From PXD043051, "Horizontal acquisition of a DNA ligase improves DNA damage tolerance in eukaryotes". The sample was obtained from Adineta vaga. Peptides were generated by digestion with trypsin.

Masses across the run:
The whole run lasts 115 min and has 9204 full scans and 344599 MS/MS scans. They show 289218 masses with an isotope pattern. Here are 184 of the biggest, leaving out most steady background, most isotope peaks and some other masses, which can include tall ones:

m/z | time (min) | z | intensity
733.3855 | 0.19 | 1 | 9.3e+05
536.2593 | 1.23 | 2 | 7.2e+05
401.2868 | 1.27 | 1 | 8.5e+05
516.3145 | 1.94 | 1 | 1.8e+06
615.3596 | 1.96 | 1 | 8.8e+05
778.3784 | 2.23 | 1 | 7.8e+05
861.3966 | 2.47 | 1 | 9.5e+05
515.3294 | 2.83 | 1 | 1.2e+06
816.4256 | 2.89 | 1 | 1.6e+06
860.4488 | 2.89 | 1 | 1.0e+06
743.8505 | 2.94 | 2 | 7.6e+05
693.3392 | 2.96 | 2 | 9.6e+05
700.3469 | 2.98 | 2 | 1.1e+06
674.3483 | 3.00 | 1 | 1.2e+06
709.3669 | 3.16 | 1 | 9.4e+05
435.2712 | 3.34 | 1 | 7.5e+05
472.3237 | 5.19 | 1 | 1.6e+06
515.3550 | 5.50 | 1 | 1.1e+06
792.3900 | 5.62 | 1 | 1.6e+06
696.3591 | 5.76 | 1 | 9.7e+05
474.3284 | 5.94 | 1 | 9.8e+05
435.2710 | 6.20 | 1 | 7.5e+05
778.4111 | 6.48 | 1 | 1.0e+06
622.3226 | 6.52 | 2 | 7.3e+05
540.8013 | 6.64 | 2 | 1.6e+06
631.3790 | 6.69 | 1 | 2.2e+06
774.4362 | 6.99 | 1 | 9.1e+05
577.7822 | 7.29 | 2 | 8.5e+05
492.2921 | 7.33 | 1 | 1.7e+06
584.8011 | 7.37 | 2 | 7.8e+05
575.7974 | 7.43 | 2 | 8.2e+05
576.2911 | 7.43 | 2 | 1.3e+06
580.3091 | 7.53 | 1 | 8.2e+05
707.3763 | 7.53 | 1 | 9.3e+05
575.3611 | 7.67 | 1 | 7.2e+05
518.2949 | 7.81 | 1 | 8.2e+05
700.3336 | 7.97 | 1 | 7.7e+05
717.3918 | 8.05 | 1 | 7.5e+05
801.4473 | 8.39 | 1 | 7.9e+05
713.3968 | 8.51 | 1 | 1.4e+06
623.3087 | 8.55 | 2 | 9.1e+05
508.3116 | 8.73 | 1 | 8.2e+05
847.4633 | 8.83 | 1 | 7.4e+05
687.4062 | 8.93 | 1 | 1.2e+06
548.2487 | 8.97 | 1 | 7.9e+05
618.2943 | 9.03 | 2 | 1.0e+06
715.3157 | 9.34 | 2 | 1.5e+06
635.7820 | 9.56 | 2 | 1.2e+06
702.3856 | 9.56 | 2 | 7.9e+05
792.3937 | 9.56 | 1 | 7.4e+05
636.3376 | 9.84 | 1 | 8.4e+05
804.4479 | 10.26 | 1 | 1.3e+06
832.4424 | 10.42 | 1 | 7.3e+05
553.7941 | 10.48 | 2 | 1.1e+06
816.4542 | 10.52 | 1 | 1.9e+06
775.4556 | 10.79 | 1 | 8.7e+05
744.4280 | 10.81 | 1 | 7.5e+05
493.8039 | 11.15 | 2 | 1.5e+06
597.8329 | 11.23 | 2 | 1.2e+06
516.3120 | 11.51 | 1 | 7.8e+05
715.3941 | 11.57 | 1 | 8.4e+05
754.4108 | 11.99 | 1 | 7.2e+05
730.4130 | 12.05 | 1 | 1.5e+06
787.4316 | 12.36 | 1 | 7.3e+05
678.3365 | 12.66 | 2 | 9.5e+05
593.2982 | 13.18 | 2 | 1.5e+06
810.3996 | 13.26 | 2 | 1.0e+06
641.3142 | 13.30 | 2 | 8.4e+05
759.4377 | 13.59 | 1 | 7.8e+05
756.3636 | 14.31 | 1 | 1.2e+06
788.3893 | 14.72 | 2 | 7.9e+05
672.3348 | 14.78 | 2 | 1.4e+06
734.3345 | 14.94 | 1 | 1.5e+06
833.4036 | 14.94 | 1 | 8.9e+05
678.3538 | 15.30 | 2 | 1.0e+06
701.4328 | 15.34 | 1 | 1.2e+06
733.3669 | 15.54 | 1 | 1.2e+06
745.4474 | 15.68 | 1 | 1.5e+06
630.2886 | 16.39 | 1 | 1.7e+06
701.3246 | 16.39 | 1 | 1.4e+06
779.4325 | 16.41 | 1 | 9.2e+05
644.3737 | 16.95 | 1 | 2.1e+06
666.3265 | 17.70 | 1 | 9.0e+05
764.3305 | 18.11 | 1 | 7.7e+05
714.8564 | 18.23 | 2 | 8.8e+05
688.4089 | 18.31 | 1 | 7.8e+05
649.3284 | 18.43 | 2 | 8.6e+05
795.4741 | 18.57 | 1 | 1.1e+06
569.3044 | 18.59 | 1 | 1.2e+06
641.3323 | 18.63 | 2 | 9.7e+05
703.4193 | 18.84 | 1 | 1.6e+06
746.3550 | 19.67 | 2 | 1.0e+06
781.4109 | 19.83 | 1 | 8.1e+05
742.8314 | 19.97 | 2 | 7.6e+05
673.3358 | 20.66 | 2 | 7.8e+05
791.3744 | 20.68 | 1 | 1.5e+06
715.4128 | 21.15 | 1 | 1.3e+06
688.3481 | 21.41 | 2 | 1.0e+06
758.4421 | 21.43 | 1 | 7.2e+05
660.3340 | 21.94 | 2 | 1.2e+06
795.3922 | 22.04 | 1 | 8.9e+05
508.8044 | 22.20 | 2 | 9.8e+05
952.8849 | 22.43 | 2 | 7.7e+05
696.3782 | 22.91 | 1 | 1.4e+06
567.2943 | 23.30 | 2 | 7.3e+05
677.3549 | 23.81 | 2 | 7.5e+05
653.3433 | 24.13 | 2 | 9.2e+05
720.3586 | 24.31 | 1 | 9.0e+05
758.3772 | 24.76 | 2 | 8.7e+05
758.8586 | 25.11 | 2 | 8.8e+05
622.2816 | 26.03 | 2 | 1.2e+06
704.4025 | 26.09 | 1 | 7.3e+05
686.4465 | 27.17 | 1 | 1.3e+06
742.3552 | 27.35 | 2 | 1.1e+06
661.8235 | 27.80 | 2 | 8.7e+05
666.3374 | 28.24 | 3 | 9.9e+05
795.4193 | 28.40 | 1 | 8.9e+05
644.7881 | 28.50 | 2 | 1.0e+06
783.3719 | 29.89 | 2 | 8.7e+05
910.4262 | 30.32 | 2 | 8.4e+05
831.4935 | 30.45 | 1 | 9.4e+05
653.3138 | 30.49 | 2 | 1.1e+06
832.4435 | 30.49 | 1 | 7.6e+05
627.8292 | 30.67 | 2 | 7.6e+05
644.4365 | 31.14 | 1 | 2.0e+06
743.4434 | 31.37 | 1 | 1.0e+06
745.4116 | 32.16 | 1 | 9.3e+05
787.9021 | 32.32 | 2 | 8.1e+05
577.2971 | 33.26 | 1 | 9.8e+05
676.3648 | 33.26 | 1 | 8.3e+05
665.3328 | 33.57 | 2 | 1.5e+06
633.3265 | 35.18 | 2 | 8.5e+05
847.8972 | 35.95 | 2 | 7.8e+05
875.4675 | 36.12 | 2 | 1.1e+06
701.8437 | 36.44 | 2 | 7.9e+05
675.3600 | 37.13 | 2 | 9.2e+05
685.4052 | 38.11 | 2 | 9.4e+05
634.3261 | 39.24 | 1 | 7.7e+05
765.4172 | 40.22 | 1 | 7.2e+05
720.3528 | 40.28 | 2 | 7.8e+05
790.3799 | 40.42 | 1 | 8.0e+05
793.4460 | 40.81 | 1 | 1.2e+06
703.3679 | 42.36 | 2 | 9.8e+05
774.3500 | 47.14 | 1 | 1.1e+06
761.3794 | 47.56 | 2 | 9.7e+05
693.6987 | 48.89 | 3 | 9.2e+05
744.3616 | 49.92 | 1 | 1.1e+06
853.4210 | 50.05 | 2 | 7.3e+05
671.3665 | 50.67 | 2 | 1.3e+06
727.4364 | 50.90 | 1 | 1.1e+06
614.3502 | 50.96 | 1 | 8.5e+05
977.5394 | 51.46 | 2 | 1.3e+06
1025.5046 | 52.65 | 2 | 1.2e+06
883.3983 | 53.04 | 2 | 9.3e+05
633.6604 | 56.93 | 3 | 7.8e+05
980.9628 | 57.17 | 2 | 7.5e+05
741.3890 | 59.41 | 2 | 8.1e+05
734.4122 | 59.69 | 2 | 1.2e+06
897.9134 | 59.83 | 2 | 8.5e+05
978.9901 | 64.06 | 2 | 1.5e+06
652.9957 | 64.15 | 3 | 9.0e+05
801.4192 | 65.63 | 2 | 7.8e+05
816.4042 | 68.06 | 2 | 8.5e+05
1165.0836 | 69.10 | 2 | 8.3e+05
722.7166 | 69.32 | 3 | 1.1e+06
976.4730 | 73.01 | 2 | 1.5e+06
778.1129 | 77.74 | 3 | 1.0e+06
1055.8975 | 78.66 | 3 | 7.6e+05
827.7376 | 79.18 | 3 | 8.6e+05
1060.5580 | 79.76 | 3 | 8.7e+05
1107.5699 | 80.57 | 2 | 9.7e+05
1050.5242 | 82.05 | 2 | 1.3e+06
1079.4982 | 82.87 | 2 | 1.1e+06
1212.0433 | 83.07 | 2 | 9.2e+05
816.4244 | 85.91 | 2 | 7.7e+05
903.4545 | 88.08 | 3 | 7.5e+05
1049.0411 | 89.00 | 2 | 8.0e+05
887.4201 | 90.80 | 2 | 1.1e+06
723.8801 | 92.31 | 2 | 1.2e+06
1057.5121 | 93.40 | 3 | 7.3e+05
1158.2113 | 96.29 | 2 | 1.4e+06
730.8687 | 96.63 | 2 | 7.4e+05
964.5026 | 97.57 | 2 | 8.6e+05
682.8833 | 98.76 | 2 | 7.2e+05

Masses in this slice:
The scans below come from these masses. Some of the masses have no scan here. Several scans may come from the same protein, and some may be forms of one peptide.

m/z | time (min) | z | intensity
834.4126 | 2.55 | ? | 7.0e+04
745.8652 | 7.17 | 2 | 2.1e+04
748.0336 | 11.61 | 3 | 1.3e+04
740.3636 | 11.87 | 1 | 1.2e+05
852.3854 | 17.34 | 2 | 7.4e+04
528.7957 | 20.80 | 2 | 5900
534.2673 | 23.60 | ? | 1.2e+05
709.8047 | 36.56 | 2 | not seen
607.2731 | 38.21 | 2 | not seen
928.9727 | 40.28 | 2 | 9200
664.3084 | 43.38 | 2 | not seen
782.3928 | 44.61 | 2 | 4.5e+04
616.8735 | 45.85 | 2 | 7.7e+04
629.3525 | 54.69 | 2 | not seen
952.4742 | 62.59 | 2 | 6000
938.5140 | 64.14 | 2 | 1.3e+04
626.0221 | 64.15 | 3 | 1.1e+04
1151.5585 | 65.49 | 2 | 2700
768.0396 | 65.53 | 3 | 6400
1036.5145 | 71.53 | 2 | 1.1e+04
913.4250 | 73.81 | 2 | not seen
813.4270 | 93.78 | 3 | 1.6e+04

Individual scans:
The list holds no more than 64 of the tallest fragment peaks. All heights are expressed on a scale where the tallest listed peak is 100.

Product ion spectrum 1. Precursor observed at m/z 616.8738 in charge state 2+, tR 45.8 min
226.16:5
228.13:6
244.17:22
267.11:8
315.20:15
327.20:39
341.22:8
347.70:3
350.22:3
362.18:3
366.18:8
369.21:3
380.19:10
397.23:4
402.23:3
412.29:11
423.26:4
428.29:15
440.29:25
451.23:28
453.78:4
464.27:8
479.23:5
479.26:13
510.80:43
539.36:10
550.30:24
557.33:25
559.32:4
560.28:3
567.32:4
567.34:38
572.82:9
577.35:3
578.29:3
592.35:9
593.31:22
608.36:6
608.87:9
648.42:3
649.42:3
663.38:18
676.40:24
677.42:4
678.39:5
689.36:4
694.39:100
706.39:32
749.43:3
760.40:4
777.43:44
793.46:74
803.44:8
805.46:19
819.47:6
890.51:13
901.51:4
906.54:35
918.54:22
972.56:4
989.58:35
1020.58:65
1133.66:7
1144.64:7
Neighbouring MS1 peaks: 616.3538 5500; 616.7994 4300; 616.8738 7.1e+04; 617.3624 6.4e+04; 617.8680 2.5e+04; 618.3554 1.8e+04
Ion assignments: y2 +PK (244.17), y3 +A (315.20), y4 +L (428.29), y5 +E (557.33), y6 +H (694.39), y6(2+) (347.70), y7 +V (793.46), y7(2+) (397.23), b3 +ILN (341.22), b4 +V (440.29), b5 +V (539.36), b7 +HE (805.46), b8 +L (918.54), b9 +A (989.58), y2-H2O (226.16), b4-NH3 (423.26), b8-NH3 (901.51), b9-NH3 (972.56), a4 (412.29), parent-NH3(2+) (608.36), int(LN) (228.13), int(HE) (267.11), int(LNV) (327.20), int(HEL-H2O) (362.18), int(VHE) (366.18), int(HEL) (380.19), int(HELA) (451.23), int(VHEL) (479.26)
Candidate: ILNVVHELAPK
Reliability: firm
Competing matches: none close
Protein: Uncharacterized protein (EDS130_LOCUS28027, A0A814ZYU7, Adineta ricciae)

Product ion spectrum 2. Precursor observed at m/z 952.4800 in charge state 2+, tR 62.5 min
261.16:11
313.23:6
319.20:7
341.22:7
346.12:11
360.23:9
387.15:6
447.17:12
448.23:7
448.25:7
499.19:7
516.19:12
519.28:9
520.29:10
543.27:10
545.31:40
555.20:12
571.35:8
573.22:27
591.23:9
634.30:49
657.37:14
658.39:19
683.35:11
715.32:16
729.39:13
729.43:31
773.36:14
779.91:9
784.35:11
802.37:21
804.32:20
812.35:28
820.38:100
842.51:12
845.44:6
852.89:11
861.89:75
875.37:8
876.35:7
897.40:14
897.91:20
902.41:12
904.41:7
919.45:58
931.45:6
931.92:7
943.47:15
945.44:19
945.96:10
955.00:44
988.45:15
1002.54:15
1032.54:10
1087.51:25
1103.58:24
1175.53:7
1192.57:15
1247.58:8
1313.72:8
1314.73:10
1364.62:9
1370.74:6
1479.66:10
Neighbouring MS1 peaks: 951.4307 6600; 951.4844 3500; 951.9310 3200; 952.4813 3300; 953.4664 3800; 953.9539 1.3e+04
Ion assignments: no assignments
Candidate: unknown

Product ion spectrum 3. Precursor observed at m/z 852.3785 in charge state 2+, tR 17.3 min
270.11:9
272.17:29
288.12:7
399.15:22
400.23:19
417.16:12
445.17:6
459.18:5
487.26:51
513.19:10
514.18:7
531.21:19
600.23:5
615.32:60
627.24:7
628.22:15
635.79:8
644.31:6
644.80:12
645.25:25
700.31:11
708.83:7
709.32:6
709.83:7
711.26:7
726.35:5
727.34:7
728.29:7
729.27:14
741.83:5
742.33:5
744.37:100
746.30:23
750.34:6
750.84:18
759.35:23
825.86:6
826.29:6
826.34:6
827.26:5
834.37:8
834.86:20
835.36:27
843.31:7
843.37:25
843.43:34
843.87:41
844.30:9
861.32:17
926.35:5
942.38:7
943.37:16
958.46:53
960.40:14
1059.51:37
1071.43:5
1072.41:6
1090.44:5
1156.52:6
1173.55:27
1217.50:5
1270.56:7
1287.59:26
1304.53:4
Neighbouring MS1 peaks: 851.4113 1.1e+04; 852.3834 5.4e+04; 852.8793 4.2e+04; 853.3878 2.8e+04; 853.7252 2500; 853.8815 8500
Ion assignments: y2 +PR (272.17), y3 +Q (400.23), y4 +S (487.26), y5 +Q (615.32), y6 +E (744.37), y7 +V (843.43), y8 +D (958.46), y9 +T (1059.51), y10 +N (1173.55), y11 +N (1287.59), y11(2+) (644.31), y12(2+) +E (708.83), b3 +DTA (288.12), b4 +E (417.16), b5 +N (531.21), b6 +N (645.25), b7 +T (746.30), b8 +D (861.32), b9 +V (960.40), b11 +EQ (1217.50), b12 +S (1304.53), y6-H2O (726.35), y6-NH3 (727.34), y10-NH3 (1156.52), y11-NH3 (1270.56), y11-NH3(2+) (635.79), y12-NH3(2+) (700.31), b3-H2O (270.11), b4-H2O (399.15), b5-H2O (513.19), b5-NH3 (514.18), b6-H2O (627.24), b6-NH3 (628.22), b7-H2O (728.29), b7-NH3 (729.27), b8-H2O (843.31), b8-NH3 (844.30), b9-H2O (942.38), b9-NH3 (943.37), b10-H2O (1071.43), b10-NH3 (1072.41), parent-H2O(2+) (843.37), parent-NH3(2+) (843.87), int(NNTD) (445.17), int(ENNT) (459.18)
Candidate: DTAENNTDVEQSQPR
Reliability: firm
Competing matches: none close
Protein: Uncharacterized protein (IZO911_LOCUS34530, A0A818TZJ1, Adineta steineri)

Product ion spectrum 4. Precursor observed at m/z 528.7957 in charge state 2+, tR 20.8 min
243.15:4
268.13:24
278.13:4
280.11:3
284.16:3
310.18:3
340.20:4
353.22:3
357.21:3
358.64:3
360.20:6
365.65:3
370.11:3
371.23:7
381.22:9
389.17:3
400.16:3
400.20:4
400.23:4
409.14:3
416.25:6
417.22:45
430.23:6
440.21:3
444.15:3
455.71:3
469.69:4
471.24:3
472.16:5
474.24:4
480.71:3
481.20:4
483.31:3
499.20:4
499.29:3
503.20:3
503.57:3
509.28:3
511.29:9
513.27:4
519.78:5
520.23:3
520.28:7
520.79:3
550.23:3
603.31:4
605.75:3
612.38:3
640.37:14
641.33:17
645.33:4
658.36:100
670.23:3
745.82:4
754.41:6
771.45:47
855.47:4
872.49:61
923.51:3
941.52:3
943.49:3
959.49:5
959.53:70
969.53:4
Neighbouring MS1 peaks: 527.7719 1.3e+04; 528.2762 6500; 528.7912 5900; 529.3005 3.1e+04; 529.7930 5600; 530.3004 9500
Ion assignments: y3 +GQR (360.20), y4 +G (417.22), y6 +QL (658.36), y7 +L (771.45), y8 +T (872.49), y9 +S (959.53), b6 (640.37), b8 +GG (754.41), y4-NH3 (400.20), y5-NH3 (513.27), y6-NH3 (641.33), y8-NH3 (855.47), y9-H2O (941.52), b3-H2O (268.13), b4-H2O (381.22), b5-H2O (509.28), parent-H2O(2+) (519.78), parent-NH3(2+) (520.28), int(STLQ) (430.23)
Candidate: PSTLQLGGQR
Reliability: firm
Competing matches: none close
Protein: BZIP domain-containing protein (EDS130_LOCUS3758, A0A813RDR0, Adineta ricciae)

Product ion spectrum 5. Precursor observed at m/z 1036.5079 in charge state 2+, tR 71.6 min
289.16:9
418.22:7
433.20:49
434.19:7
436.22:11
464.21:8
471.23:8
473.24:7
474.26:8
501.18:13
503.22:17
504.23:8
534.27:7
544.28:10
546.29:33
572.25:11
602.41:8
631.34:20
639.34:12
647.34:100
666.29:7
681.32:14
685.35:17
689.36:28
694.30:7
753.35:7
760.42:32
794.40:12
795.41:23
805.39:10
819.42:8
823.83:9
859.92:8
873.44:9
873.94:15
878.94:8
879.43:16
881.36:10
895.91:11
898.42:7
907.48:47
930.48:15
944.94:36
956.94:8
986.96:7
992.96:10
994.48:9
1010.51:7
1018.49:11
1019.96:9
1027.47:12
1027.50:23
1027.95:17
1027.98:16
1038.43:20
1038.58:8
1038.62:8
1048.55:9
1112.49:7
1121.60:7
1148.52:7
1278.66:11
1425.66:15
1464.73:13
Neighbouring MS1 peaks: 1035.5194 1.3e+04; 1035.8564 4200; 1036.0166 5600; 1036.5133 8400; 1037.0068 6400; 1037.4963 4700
Ion assignments: y4 (433.20), y5 +L (546.29), y6 +T (647.34), y7 +I (760.42), y8 +F (907.48), y14 (1464.73), b5 (464.21), b10 (881.36), b15 (1425.66), b6-H2O (503.22), a5 (436.22), parent-H2O(2+) (1027.50), parent-NH3(2+) (1027.98)
Candidate: TGSAFGSGTDANVFITLNGDK
Reliability: tentative
Competing matches: none close

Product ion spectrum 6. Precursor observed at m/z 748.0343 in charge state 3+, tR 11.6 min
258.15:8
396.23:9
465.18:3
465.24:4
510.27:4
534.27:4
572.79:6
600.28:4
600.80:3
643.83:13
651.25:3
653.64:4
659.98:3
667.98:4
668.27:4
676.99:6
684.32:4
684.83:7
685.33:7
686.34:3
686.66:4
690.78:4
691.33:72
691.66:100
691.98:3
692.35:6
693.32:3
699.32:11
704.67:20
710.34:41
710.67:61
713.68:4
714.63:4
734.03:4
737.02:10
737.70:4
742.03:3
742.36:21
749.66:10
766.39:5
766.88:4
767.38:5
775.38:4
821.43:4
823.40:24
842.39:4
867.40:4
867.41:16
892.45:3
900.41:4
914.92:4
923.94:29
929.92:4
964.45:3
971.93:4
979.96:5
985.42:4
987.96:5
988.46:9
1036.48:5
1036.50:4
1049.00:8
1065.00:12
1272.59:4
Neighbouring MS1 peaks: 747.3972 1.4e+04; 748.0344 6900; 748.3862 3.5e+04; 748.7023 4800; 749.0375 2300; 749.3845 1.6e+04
Ion assignments: y10(2+) (572.79), y12(2+) +AA (643.83), y15(2+) +SGT (766.39), y16(2+) +N (823.40), y18(2+) +NS (923.94), y19(2+) +Q (987.96), y20(2+) +P (1036.48), y20(3+) (691.33), y21(2+) +G (1065.00), y21(3+) (710.34), b4 (396.23), b5 +N (510.27), y2-H2O (258.15), y8-H2O (842.39), y18-H2O(2+) (914.92), b16-NH3(2+) (775.38), parent-H2O(3+) (742.03), parent-NH3(3+) (742.36), y20(3+) isotope (691.66), y21(3+) isotope (710.67), y19(2+) isotope (988.46)
Candidate: IGPQNSNSGTAANR(+14.02)PSTNANEK
Reliability: speculative
Competing matches: IGPQNSNSGTAANRPSTNANE(+14.02)K (speculative)
Localization is not certain.
Protein: Ras-related protein Rab-2A (EDS130_LOCUS19580, A0A814PDI4, Adineta ricciae), if the peptide is right

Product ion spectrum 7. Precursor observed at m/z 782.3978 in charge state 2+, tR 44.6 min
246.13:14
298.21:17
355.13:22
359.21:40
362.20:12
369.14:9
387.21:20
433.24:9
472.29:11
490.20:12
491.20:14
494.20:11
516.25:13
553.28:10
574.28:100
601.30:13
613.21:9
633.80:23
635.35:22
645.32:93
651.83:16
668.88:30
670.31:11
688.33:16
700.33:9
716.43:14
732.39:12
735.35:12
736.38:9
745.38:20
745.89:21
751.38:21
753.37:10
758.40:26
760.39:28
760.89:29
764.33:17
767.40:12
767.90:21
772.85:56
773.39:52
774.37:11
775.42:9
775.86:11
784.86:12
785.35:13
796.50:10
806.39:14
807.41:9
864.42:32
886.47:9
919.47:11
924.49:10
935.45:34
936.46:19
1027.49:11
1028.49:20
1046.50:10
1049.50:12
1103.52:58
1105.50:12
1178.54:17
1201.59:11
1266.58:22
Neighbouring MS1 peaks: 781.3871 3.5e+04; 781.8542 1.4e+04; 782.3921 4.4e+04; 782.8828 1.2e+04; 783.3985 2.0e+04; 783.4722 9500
Ion assignments: y3 +SQK (362.20), y6 +GPE (645.32), y7 +I (758.40), y8 +Q (886.47), y9 +C(+57.02) (1046.50), y10 +G (1103.52), y11 +Y (1266.58), y11(2+) (633.80), b3 +ALL (298.21), b7 (806.39), b8 +I (919.47), y9-H2O (1028.49), parent-H2O(2+) (773.39)
Candidate: ALLYGC(+57.02)QIGPESQK
Reliability: firm
Competing matches: none close
Protein: SEC7 domain-containing protein (XAT740_LOCUS31950, A0A815HXJ9, Adineta ricciae)
Another precursor seems to contribute: QQDYYNDYLPSR/2 at m/z 781.35, with y3 (359.21), y4 (472.29), y5 (635.35), y7 (864.42)

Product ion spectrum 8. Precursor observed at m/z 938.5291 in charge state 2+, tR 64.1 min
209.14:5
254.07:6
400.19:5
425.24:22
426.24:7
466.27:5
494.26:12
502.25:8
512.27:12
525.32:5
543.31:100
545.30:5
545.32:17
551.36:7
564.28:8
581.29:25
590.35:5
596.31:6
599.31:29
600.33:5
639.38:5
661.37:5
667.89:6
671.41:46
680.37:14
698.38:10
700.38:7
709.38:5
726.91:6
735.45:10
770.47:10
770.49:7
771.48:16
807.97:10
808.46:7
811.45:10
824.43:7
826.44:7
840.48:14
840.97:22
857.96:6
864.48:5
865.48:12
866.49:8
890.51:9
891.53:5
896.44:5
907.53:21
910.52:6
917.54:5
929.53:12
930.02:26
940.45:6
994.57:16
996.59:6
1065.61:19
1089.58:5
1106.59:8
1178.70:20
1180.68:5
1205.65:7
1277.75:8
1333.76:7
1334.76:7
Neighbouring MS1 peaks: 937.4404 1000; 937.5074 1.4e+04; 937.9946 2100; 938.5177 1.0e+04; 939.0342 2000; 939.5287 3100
Ion assignments: y5 (543.31), y6 +K (671.41), y7 +V (770.47), y8 +H (907.53), y9 +S (994.57), y10 +A (1065.61), y11 +L (1178.70), y12 +V (1277.75), y12(2+) (639.38), y16(2+) (840.48), b4 (425.24), b5 +S (512.27), b6 +S (599.31), b7 +V (698.38), b8 +L (811.45), b11 +ASH (1106.59), b12 +V (1205.65), b13 +K (1333.76), b16(2+) +PAL (807.97), b17(2+) +D (865.48), y8-NH3 (890.51), b5-H2O (494.26), b6-H2O (581.29), b7-H2O (680.37), b9-H2O (864.48), parent-H2O(2+) (929.53), parent-NH3(2+) (930.02), y16(2+) isotope (840.97), b13 isotope (1334.76)
Candidate: PVLDSSVLASHVKPALDK
Reliability: firm
Competing matches: none close
Protein: Phosphatase PP2A regulatory subunit A/Splicing factor 3B subunit 1-like HEAT repeat domain-containing protein (EDS130_LOCUS8477, A0A813Y3F1, Adineta ricciae)

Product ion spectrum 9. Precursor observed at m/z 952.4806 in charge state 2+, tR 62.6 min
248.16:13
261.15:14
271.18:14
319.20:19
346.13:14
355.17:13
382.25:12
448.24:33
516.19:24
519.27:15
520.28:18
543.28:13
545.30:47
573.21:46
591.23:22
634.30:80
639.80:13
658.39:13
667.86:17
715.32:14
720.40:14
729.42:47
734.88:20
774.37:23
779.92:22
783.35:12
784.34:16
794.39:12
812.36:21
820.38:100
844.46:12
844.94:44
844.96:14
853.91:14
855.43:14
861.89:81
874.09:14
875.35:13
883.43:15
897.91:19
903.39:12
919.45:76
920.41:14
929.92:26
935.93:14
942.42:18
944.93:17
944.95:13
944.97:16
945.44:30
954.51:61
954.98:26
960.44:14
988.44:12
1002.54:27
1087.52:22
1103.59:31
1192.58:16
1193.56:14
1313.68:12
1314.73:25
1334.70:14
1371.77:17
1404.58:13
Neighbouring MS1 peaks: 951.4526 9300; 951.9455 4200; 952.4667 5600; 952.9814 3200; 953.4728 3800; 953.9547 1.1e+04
Ion assignments: no assignments
Candidate: none found

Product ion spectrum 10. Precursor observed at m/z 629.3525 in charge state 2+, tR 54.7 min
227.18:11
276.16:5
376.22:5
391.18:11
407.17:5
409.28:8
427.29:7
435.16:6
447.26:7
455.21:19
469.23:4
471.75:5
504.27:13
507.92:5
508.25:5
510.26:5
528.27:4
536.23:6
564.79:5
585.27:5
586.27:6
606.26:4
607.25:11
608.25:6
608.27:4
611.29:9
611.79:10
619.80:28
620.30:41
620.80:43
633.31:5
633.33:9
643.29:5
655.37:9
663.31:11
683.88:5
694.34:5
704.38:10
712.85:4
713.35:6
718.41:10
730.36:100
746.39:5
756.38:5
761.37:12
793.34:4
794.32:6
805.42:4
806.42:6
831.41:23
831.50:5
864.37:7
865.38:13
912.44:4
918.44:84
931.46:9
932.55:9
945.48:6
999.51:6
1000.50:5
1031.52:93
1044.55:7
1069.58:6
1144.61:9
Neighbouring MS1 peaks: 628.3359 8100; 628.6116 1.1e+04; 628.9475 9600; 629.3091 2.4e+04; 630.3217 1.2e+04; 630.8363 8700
Ion assignments: y2 +EK (276.16), y3 +D (391.18), y4 +L (504.27), y5 +E (633.31), y6 +P (730.36), y7 +T (831.41), y8 +S (918.44), y9 +L (1031.52), y10 +L (1144.61), b2 +LL (227.18), b4 +LS (427.29), y6-NH3 (713.35), b4-H2O (409.28), int(PELD) (455.21)
Candidate: LLLSTPELDEK
Reliability: firm
Competing matches: none close
Protein: BZIP domain-containing protein (EDS130_LOCUS3758, A0A813RDR0, Adineta ricciae)

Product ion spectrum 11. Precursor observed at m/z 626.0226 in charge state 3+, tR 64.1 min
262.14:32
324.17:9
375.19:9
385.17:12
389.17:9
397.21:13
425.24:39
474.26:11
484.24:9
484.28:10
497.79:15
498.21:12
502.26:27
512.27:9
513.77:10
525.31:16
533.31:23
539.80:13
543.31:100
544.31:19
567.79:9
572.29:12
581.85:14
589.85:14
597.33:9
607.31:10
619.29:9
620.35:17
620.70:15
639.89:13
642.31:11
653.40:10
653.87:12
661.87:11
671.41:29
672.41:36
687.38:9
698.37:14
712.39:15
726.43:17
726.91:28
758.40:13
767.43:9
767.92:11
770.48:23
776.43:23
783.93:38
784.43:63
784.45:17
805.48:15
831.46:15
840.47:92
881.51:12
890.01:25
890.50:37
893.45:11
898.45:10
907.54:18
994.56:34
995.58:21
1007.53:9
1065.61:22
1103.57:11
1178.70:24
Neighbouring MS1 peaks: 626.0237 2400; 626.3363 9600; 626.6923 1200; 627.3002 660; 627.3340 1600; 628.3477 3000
Same neutral mass as scan 8, in a different charge state and at about the same time. Recurring here: scan 8's y5, y6, y7, y8, y9, y10, y11 and y16(2+).
Ion assignments: y2 +DK (262.14), y5 +PAL (543.31), y6 +K (671.41), y7 +V (770.48), y8 +H (907.54), y9 +S (994.56), y9(2+) (497.79), y10 +A (1065.61), y10(2+) (533.31), y11 +L (1178.70), y11(2+) (589.85), y14(2+) +SSV (726.43), y15(2+) +D (783.93), y16(2+) +L (840.47), y17(2+) +V (890.01), b4 (425.24), b5 +S (512.27), b7 +SV (698.37), y6-H2O (653.40), y16-H2O(2+) (831.46), parent-NH3(3+) (620.35), int(SHV) (324.17), int(DSSV) (389.17), int(PALD) (397.21), y15(2+) isotope (784.43)
Candidate: PVLDSSVLASHVKPALDK
Reliability: firm
Competing matches: none close
Protein: Phosphatase PP2A regulatory subunit A/Splicing factor 3B subunit 1-like HEAT repeat domain-containing protein (EDS130_LOCUS8477, A0A813Y3F1, Adineta ricciae)

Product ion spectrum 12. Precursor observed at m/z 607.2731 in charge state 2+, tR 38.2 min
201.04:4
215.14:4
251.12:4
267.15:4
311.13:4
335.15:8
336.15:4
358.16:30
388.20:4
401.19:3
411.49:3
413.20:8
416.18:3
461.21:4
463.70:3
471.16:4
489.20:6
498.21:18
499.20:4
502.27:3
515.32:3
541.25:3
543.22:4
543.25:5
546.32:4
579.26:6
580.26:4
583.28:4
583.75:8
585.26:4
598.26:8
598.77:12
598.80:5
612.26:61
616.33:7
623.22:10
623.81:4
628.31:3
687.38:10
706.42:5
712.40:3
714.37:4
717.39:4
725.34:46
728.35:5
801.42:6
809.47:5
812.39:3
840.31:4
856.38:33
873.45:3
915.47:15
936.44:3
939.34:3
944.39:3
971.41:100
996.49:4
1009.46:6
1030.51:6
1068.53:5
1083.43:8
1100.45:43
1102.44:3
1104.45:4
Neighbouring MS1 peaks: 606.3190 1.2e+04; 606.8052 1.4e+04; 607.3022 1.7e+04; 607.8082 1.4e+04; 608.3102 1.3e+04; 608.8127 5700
Ion assignments: y2 +C(+57.02)R (335.15), y3 +Y (498.21), y4 +N (612.26), y5 +I (725.34), y6 +M (856.38), y7 +D (971.41), y8 +E (1100.45), b3 +IED (358.16), b4 +M (489.20), y8-NH3 (1083.43), a2 (215.14), a4 (461.21), parent-H2O(2+) (598.26), parent-H2O(2+) isotope (598.77)
Candidate: IEDMINYC(+57.02)R
Reliability: firm
Competing matches: none close
Protein: Uncharacterized protein (EDS130_LOCUS8463, A0A813XXF5, Adineta ricciae)

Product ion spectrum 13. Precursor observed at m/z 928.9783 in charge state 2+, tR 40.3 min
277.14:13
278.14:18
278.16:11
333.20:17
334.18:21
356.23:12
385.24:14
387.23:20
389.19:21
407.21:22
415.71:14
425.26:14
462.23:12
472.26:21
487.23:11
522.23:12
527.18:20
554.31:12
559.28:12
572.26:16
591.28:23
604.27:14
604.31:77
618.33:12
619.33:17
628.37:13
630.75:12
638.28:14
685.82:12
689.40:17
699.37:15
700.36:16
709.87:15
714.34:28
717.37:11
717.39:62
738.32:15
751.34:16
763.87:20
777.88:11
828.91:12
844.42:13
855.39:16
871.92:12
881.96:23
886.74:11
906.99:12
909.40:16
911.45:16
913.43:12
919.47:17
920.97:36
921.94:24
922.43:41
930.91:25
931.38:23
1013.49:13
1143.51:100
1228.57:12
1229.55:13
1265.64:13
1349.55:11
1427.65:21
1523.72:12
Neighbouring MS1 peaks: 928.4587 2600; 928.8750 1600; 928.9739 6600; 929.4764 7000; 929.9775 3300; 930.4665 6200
Ion assignments: no assignments
Candidate: no confident match

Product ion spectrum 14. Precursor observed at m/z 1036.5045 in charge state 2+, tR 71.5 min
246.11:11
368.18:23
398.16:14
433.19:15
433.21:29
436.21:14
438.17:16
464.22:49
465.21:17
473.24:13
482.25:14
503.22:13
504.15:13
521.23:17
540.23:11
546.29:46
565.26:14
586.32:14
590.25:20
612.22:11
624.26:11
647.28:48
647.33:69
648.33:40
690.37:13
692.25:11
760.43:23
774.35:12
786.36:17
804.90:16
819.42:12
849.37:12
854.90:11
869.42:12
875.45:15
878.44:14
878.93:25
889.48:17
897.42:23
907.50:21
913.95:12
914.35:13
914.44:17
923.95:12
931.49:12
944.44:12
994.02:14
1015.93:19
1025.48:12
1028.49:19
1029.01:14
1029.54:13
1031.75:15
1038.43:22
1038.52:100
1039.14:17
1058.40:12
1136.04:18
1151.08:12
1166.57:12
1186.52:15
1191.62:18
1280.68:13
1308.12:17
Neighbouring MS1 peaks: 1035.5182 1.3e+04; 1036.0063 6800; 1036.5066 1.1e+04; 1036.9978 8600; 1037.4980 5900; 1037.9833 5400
Ion assignments: y4 (433.21), y5 +L (546.29), y6 +T (647.33), y7 +I (760.43), y8 +F (907.50), y11 +ANV (1191.62), y16(2+) (804.90), y17(2+) +F (878.44), y18(2+) +A (913.95), b3 +TGS (246.11), b5 +AF (464.22), b6 +G (521.23), y8-H2O (889.48), y17-H2O(2+) (869.42), b6-H2O (503.22), b7-H2O (590.25), b8-H2O (647.28), y18(2+) isotope (914.44)
Candidate: TGSAFGSGTDANVFITLNGDK
Reliability: fair
Competing matches: none close

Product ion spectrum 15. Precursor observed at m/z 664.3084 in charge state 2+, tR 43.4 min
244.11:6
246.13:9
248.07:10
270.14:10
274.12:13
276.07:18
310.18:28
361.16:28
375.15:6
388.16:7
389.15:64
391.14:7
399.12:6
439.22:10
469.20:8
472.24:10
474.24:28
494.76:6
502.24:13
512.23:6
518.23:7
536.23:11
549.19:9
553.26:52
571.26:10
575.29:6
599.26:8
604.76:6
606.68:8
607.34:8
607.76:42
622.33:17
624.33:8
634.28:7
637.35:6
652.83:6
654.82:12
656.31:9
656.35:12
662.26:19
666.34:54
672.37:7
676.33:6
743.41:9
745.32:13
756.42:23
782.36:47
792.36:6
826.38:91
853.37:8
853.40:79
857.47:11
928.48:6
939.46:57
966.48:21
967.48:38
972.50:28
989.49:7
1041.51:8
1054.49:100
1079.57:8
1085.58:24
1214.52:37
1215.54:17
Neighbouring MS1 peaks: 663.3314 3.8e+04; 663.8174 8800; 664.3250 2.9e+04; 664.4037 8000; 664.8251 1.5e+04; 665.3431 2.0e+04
Ion assignments: y2 +YK (310.18), y3 +E (439.22), y4 +N (553.26), y5 +L (666.34), y6 +C(+57.02) (826.38), y7 +I (939.46), y8 +D (1054.49), y9 +C(+57.02) (1214.52), y9(2+) (607.76), b2 +LC(+57.02) (274.12), b3 +D (389.15), b4 +I (502.24), b5 +C(+57.02) (662.26), y4-NH3 (536.23), y9-NH3(2+) (599.26), a2 (246.13), a3 (361.16), a4 (474.24), int(C(+57.02)D-CO) (248.07), int(C(+57.02)D) (276.07), int(C(+57.02)LN) (388.16)
Candidate: LC(+57.02)DIC(+57.02)LNEYK
Reliability: firm
Competing matches: none close
Protein: RING-type domain-containing protein (EDS130_LOCUS7021, A0A814X7J5, Adineta ricciae)

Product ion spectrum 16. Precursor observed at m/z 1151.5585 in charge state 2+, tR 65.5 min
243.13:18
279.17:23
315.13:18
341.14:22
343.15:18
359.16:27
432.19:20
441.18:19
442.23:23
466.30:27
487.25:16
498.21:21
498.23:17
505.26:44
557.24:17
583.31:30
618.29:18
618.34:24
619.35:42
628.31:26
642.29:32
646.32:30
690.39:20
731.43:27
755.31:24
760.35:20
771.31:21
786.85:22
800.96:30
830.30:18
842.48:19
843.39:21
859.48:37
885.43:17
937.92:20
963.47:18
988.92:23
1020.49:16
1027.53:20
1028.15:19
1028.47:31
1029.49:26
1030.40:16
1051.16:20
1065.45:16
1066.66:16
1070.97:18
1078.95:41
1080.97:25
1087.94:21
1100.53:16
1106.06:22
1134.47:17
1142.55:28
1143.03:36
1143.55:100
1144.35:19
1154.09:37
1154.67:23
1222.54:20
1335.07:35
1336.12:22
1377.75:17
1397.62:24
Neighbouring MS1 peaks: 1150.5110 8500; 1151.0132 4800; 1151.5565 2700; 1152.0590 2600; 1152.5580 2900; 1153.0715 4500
Ion assignments: y4 (505.26), y5 +L (618.34), y6 +L (731.43), y7 +Q (859.48), y14(2+) (885.43), b6 (646.32), b16(2+) (963.47), y4-H2O (487.25), y7-NH3 (842.48), b6-H2O (628.31), parent-H2O(2+) (1142.55), parent-NH3(2+) (1143.03)
Candidate: VATTC(+57.02)IEEC(+57.02)HLEQLLQETK
Reliability: good
Competing matches: none close
Protein: SEC7 domain-containing protein (XAT740_LOCUS31950, A0A815HXJ9, Adineta ricciae)

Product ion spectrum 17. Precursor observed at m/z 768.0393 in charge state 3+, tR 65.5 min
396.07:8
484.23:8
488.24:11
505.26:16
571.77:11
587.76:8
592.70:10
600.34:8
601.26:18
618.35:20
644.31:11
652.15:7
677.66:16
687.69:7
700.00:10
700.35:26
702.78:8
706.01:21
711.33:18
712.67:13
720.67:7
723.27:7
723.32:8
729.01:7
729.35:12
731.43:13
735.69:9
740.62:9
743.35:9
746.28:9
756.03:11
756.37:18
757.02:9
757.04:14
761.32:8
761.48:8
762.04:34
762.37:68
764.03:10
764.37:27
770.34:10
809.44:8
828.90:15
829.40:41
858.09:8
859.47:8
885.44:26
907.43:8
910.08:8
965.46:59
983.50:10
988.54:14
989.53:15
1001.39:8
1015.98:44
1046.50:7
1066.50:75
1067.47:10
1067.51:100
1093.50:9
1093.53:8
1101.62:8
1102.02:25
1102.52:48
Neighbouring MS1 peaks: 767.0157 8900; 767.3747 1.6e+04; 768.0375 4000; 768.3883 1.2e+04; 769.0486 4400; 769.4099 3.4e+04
Same neutral mass as scan 16, in a different charge state and at about the same time. The peaks in common include that scan's y4, y5, y6, y7 and y14(2+).
Ion assignments: y4 (505.26), y5 +L (618.35), y6 +L (731.43), y7 +Q (859.47), y8 +E (988.54), y9 +L (1101.62), y12(2+) +EC(+57.02)H (764.37), y13(2+) +E (828.90), y14(2+) +I (885.44), y15(2+) +C(+57.02) (965.46), y16(2+) +T (1015.98), y17(2+) +T (1066.50), y17(3+) (711.33), y18(2+) +A (1102.02), b10(2+) (601.26), y4-NH3 (488.24), y5-H2O (600.34), y18-NH3(2+) (1093.50), parent-H2O(3+) (762.04), parent-NH3(3+) (762.37), y8 isotope (989.53), y18(2+) isotope (1102.52)
Candidate: VATTC(+57.02)IEEC(+57.02)HLEQLLQETK
Reliability: firm
Competing matches: none close
Protein: SEC7 domain-containing protein (XAT740_LOCUS31950, A0A815HXJ9, Adineta ricciae)

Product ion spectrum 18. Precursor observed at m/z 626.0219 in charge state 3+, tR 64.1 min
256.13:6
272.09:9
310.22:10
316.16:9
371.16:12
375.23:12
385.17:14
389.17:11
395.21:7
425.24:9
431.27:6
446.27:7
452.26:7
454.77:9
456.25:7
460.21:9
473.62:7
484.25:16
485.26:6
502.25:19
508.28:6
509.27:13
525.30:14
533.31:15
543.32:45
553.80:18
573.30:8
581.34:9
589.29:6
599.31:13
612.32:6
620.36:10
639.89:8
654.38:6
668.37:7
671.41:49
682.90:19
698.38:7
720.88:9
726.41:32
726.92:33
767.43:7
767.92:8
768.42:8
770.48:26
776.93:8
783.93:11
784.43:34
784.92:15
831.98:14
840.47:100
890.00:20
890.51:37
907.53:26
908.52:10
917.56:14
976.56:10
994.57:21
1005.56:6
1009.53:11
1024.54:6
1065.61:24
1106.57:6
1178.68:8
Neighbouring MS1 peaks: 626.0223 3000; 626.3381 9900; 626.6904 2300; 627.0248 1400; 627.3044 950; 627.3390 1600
Same neutral mass as scan 8, at another charge and at about the same time. Recurring here: scan 8's y5, y6, y7, y8, y9, y10, y11 and y16(2+).
Ion assignments: y3 +LDK (375.23), y5 +PA (543.32), y6 +K (671.41), y7 +V (770.48), y8 +H (907.53), y9 +S (994.57), y10 +A (1065.61), y10(2+) (533.31), y11 +L (1178.68), y13(2+) +SV (682.90), y14(2+) +S (726.41), y15(2+) +D (783.93), y16(2+) +L (840.47), y17(2+) +V (890.00), b4 (425.24), b6 +SS (599.31), b7 +V (698.38), b11 (1106.57), b11(2+) (553.80), y5-H2O (525.30), y6-NH3 (654.38), y8-NH3 (890.51), y9-H2O (976.56), y11-NH3(2+) (581.34), parent-NH3(3+) (620.36), int(DSSV) (389.17), int(ASHV) (395.21), int(SHVK) (452.26), y14(2+) isotope (726.92)
Candidate: PVLDSSVLASHVKPALDK
Reliability: firm
Competing matches: none close
Protein: Phosphatase PP2A regulatory subunit A/Splicing factor 3B subunit 1-like HEAT repeat domain-containing protein (EDS130_LOCUS8477, A0A813Y3F1, Adineta ricciae)

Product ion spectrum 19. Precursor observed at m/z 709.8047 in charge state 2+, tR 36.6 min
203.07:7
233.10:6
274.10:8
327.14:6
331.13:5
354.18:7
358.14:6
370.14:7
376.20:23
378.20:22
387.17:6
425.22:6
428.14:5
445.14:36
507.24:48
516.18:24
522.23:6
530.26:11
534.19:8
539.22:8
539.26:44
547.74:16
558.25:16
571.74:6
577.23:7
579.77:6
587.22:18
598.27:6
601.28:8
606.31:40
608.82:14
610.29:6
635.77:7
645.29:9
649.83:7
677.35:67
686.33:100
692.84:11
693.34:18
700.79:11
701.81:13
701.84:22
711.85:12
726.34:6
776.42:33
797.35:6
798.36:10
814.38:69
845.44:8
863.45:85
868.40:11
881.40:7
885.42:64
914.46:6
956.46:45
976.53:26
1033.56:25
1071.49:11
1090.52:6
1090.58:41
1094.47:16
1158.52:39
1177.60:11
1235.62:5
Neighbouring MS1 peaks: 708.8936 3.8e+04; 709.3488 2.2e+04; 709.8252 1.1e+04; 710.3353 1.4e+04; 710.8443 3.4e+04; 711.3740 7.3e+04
Ion assignments: y3 +SNR (376.20), y4 +Y (539.26), y5 +F (686.33), y6 +Q (814.38), y7 +A (885.42), y8 +A (956.46), y9 +D (1071.49), y10 +S (1158.52), y10(2+) (579.77), y11(2+) +M (645.29), b5 (534.19), y4-NH3 (522.23), y6-NH3 (797.35), y7-NH3 (868.40), b4-H2O (445.14), b5-H2O (516.18), b6-H2O (587.22), a2 (233.10), parent-H2O(2+) (700.79), int(SD) (203.07), int(SDA) (274.10)
Candidate: EMSDAAQFYSNR
Reliability: firm
Competing matches: none close
Protein: C-CAP/cofactor C-like domain-containing protein (OKA104_LOCUS13919, A0A818W8A0, Adineta steineri)

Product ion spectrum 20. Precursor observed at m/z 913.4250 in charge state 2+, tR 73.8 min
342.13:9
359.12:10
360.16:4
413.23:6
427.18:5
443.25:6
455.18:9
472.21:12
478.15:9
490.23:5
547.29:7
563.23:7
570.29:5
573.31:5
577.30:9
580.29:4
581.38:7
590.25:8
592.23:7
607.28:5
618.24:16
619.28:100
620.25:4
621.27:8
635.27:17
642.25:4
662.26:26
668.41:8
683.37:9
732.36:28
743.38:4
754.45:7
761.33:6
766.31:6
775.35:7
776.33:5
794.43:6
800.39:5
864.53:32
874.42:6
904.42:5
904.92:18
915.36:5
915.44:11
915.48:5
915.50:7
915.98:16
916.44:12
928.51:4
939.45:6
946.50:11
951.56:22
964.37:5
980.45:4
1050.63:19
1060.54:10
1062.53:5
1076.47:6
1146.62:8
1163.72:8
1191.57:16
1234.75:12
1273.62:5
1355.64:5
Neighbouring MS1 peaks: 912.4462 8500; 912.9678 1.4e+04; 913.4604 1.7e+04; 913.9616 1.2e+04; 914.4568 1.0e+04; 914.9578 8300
Ion assignments: y5 (619.28), y6 +I (732.36), y8 +TI (946.50), y9 +N (1060.54), y10 +M (1191.57), b3 +QDD (359.12), b4 +L (472.21), b5 +Y (635.27), b6 +M (766.31), b4-NH3 (455.18), b5-NH3 (618.24), b8-NH3 (964.37), b9-H2O (1076.47), parent-H2O(2+) (904.42), int(PDE) (342.13)
Candidate: QDDLYMNTIIPDEMK
Reliability: firm
Competing matches: none close
Protein: JmjC domain-containing protein (EDS130_LOCUS6746, A0A813U777, Adineta ricciae)

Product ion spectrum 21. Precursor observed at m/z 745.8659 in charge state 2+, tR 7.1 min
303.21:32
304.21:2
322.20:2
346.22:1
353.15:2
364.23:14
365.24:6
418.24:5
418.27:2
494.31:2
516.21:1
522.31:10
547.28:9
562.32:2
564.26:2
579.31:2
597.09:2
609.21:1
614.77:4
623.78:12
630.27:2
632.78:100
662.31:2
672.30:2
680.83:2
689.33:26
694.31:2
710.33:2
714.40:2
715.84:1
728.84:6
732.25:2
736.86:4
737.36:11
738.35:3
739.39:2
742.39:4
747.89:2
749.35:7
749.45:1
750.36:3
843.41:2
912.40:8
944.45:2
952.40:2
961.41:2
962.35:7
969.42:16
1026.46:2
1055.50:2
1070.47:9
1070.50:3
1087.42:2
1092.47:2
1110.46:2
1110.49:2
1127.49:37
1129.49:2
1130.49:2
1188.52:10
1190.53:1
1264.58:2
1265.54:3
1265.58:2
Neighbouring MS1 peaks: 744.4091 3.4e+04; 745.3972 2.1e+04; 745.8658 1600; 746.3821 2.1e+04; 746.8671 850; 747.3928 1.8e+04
Ion assignments: no assignments
Candidate: no confident match

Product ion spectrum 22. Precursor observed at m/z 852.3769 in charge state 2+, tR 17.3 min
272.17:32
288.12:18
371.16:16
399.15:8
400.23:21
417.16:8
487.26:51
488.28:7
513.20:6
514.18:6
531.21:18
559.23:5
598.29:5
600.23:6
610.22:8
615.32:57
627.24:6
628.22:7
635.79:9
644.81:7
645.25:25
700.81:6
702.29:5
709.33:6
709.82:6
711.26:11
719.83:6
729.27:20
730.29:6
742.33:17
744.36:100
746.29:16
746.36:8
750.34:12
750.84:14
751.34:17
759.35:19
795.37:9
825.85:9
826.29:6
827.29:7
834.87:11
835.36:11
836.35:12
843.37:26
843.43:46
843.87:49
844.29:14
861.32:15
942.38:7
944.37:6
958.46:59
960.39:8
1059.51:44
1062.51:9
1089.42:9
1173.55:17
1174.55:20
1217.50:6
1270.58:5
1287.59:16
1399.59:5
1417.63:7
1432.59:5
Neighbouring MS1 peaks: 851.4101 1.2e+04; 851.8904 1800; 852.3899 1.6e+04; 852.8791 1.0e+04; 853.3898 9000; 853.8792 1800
The same precursor as scan 3 and at about the same time. Shared peaks include that scan's y4, y5, y6, y7, y8, y9, y10 and y11.
Ion assignments: y2 +PR (272.17), y3 +Q (400.23), y4 +S (487.26), y5 +Q (615.32), y6 +E (744.36), y7 +V (843.43), y8 +D (958.46), y9 +T (1059.51), y10 +N (1173.55), y11 +N (1287.59), b3 +DTA (288.12), b4 +E (417.16), b5 +N (531.21), b6 +N (645.25), b7 +T (746.29), b8 +D (861.32), b9 +V (960.39), b10 +E (1089.42), b11 +Q (1217.50), b13 +SQ (1432.59), y5-NH3 (598.29), y11-NH3 (1270.58), y11-NH3(2+) (635.79), y12-NH3 (1399.59), b4-H2O (399.15), b5-H2O (513.20), b5-NH3 (514.18), b6-H2O (627.24), b6-NH3 (628.22), b7-NH3 (729.27), b8-NH3 (844.29), b9-H2O (942.38), parent-H2O(2+) (843.37), parent-NH3(2+) (843.87), y10 isotope (1174.55)
Candidate: DTAENNTDVEQSQPR
Reliability: firm
Competing matches: none close
Protein: Uncharacterized protein (IZO911_LOCUS34530, A0A818TZJ1, Adineta steineri)

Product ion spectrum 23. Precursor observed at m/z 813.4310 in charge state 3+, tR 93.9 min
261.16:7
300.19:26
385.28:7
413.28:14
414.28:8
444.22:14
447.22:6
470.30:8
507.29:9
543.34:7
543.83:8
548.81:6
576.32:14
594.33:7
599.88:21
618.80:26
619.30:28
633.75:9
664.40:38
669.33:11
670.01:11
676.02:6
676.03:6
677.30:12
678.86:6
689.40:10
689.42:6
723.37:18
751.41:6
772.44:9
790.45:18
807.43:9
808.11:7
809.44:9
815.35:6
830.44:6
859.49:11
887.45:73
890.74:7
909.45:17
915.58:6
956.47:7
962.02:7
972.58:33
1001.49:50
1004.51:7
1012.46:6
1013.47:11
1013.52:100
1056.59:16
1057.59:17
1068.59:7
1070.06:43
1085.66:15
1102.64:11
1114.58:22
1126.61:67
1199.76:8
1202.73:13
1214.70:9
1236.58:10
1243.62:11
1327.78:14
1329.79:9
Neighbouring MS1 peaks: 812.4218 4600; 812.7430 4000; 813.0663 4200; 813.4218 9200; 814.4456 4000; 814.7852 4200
Ion assignments: y2 +NK (261.16), y4 +VF (507.29), y5 +S (594.33), y6 +E (723.37), y7 +W (909.45), y10 +PTE (1236.58), y10(2+) (618.80), y17(2+) (1013.52), y18(2+) +L (1070.06), y19(2+) +L (1126.61), b3 +SVL (300.19), b4 +L (413.28), b11 (1202.73), y5-H2O (576.32), y16-NH3(2+) (956.47), y17-H2O(2+) (1004.51), a4 (385.28), parent-H2O(3+) (807.43), y10(2+) isotope (619.30)
Candidate: SVLLPELHILSPTEWESVFNK
Reliability: good
Competing matches: none close
Protein: SEC7 domain-containing protein (XAT740_LOCUS31950, A0A815HXJ9, Adineta ricciae)

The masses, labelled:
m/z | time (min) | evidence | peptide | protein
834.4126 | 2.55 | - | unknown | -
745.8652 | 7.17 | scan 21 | unknown | -
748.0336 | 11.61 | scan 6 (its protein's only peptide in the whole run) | IGPQNSNSGTAANR(+14.02)PSTNANEK (only a guess) | Ras-related protein Rab-2A (A0A814PDI4), if the peptide is right (rests on one peptide)
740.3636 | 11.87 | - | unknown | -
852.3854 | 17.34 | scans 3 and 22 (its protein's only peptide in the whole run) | DTAENNTDVEQSQPR | Uncharacterized protein (A0A818TZJ1) (rests on one peptide)
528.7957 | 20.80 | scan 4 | PSTLQLGGQR | BZIP domain-containing protein (A0A813RDR0)
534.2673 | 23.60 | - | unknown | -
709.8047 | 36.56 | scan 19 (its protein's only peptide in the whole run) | EMSDAAQFYSNR | C-CAP/cofactor C-like domain-containing protein (A0A818W8A0) (rests on one peptide)
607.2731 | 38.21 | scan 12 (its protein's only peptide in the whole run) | IEDMINYC(+57.02)R | Uncharacterized protein (A0A813XXF5) (rests on one peptide)
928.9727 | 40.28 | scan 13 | unknown | -
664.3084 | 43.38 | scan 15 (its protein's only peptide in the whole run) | LC(+57.02)DIC(+57.02)LNEYK | RING-type domain-containing protein (A0A814X7J5) (rests on one peptide)
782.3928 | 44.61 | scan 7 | ALLYGC(+57.02)QIGPESQK | SEC7 domain-containing protein (A0A815HXJ9)
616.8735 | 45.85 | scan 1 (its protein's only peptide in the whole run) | ILNVVHELAPK | Uncharacterized protein (A0A814ZYU7) (rests on one peptide)
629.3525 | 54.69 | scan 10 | LLLSTPELDEK | BZIP domain-containing protein (A0A813RDR0)
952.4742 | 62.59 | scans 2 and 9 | unknown | -
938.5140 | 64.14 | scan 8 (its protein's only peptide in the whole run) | PVLDSSVLASHVKPALDK | Phosphatase PP2A regulatory subunit A/Splicing factor 3B subunit 1-like HEAT repeat domain-containing protein (A0A813Y3F1) (rests on one peptide)
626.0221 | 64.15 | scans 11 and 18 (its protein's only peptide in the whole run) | PVLDSSVLASHVKPALDK | Phosphatase PP2A regulatory subunit A/Splicing factor 3B subunit 1-like HEAT repeat domain-containing protein (A0A813Y3F1) (rests on one peptide)
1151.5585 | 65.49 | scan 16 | VATTC(+57.02)IEEC(+57.02)HLEQLLQETK | SEC7 domain-containing protein (A0A815HXJ9)
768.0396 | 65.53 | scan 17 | VATTC(+57.02)IEEC(+57.02)HLEQLLQETK | SEC7 domain-containing protein (A0A815HXJ9)
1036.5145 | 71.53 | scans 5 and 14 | TGSAFGSGTDANVFITLNGDK (uncertain) | -
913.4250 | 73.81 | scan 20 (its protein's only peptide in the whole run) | QDDLYMNTIIPDEMK | JmjC domain-containing protein (A0A813U777) (rests on one peptide)
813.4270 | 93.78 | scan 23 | SVLLPELHILSPTEWESVFNK | SEC7 domain-containing protein (A0A815HXJ9)

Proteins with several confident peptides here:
- Scans 4 and 10: 2 peptides of BZIP domain-containing protein (EDS130_LOCUS3758, A0A813RDR0, Adineta ricciae). These scans cover residues 404-413 and 428-438 of its 730 residues.
- Scans 7, 16, 17 and 23: 3 peptides of SEC7 domain-containing protein (XAT740_LOCUS31950, A0A815HXJ9, Adineta ricciae). These scans cover residues 1134-1152, 1165-1178 and 1582-1602 of its 1764 residues.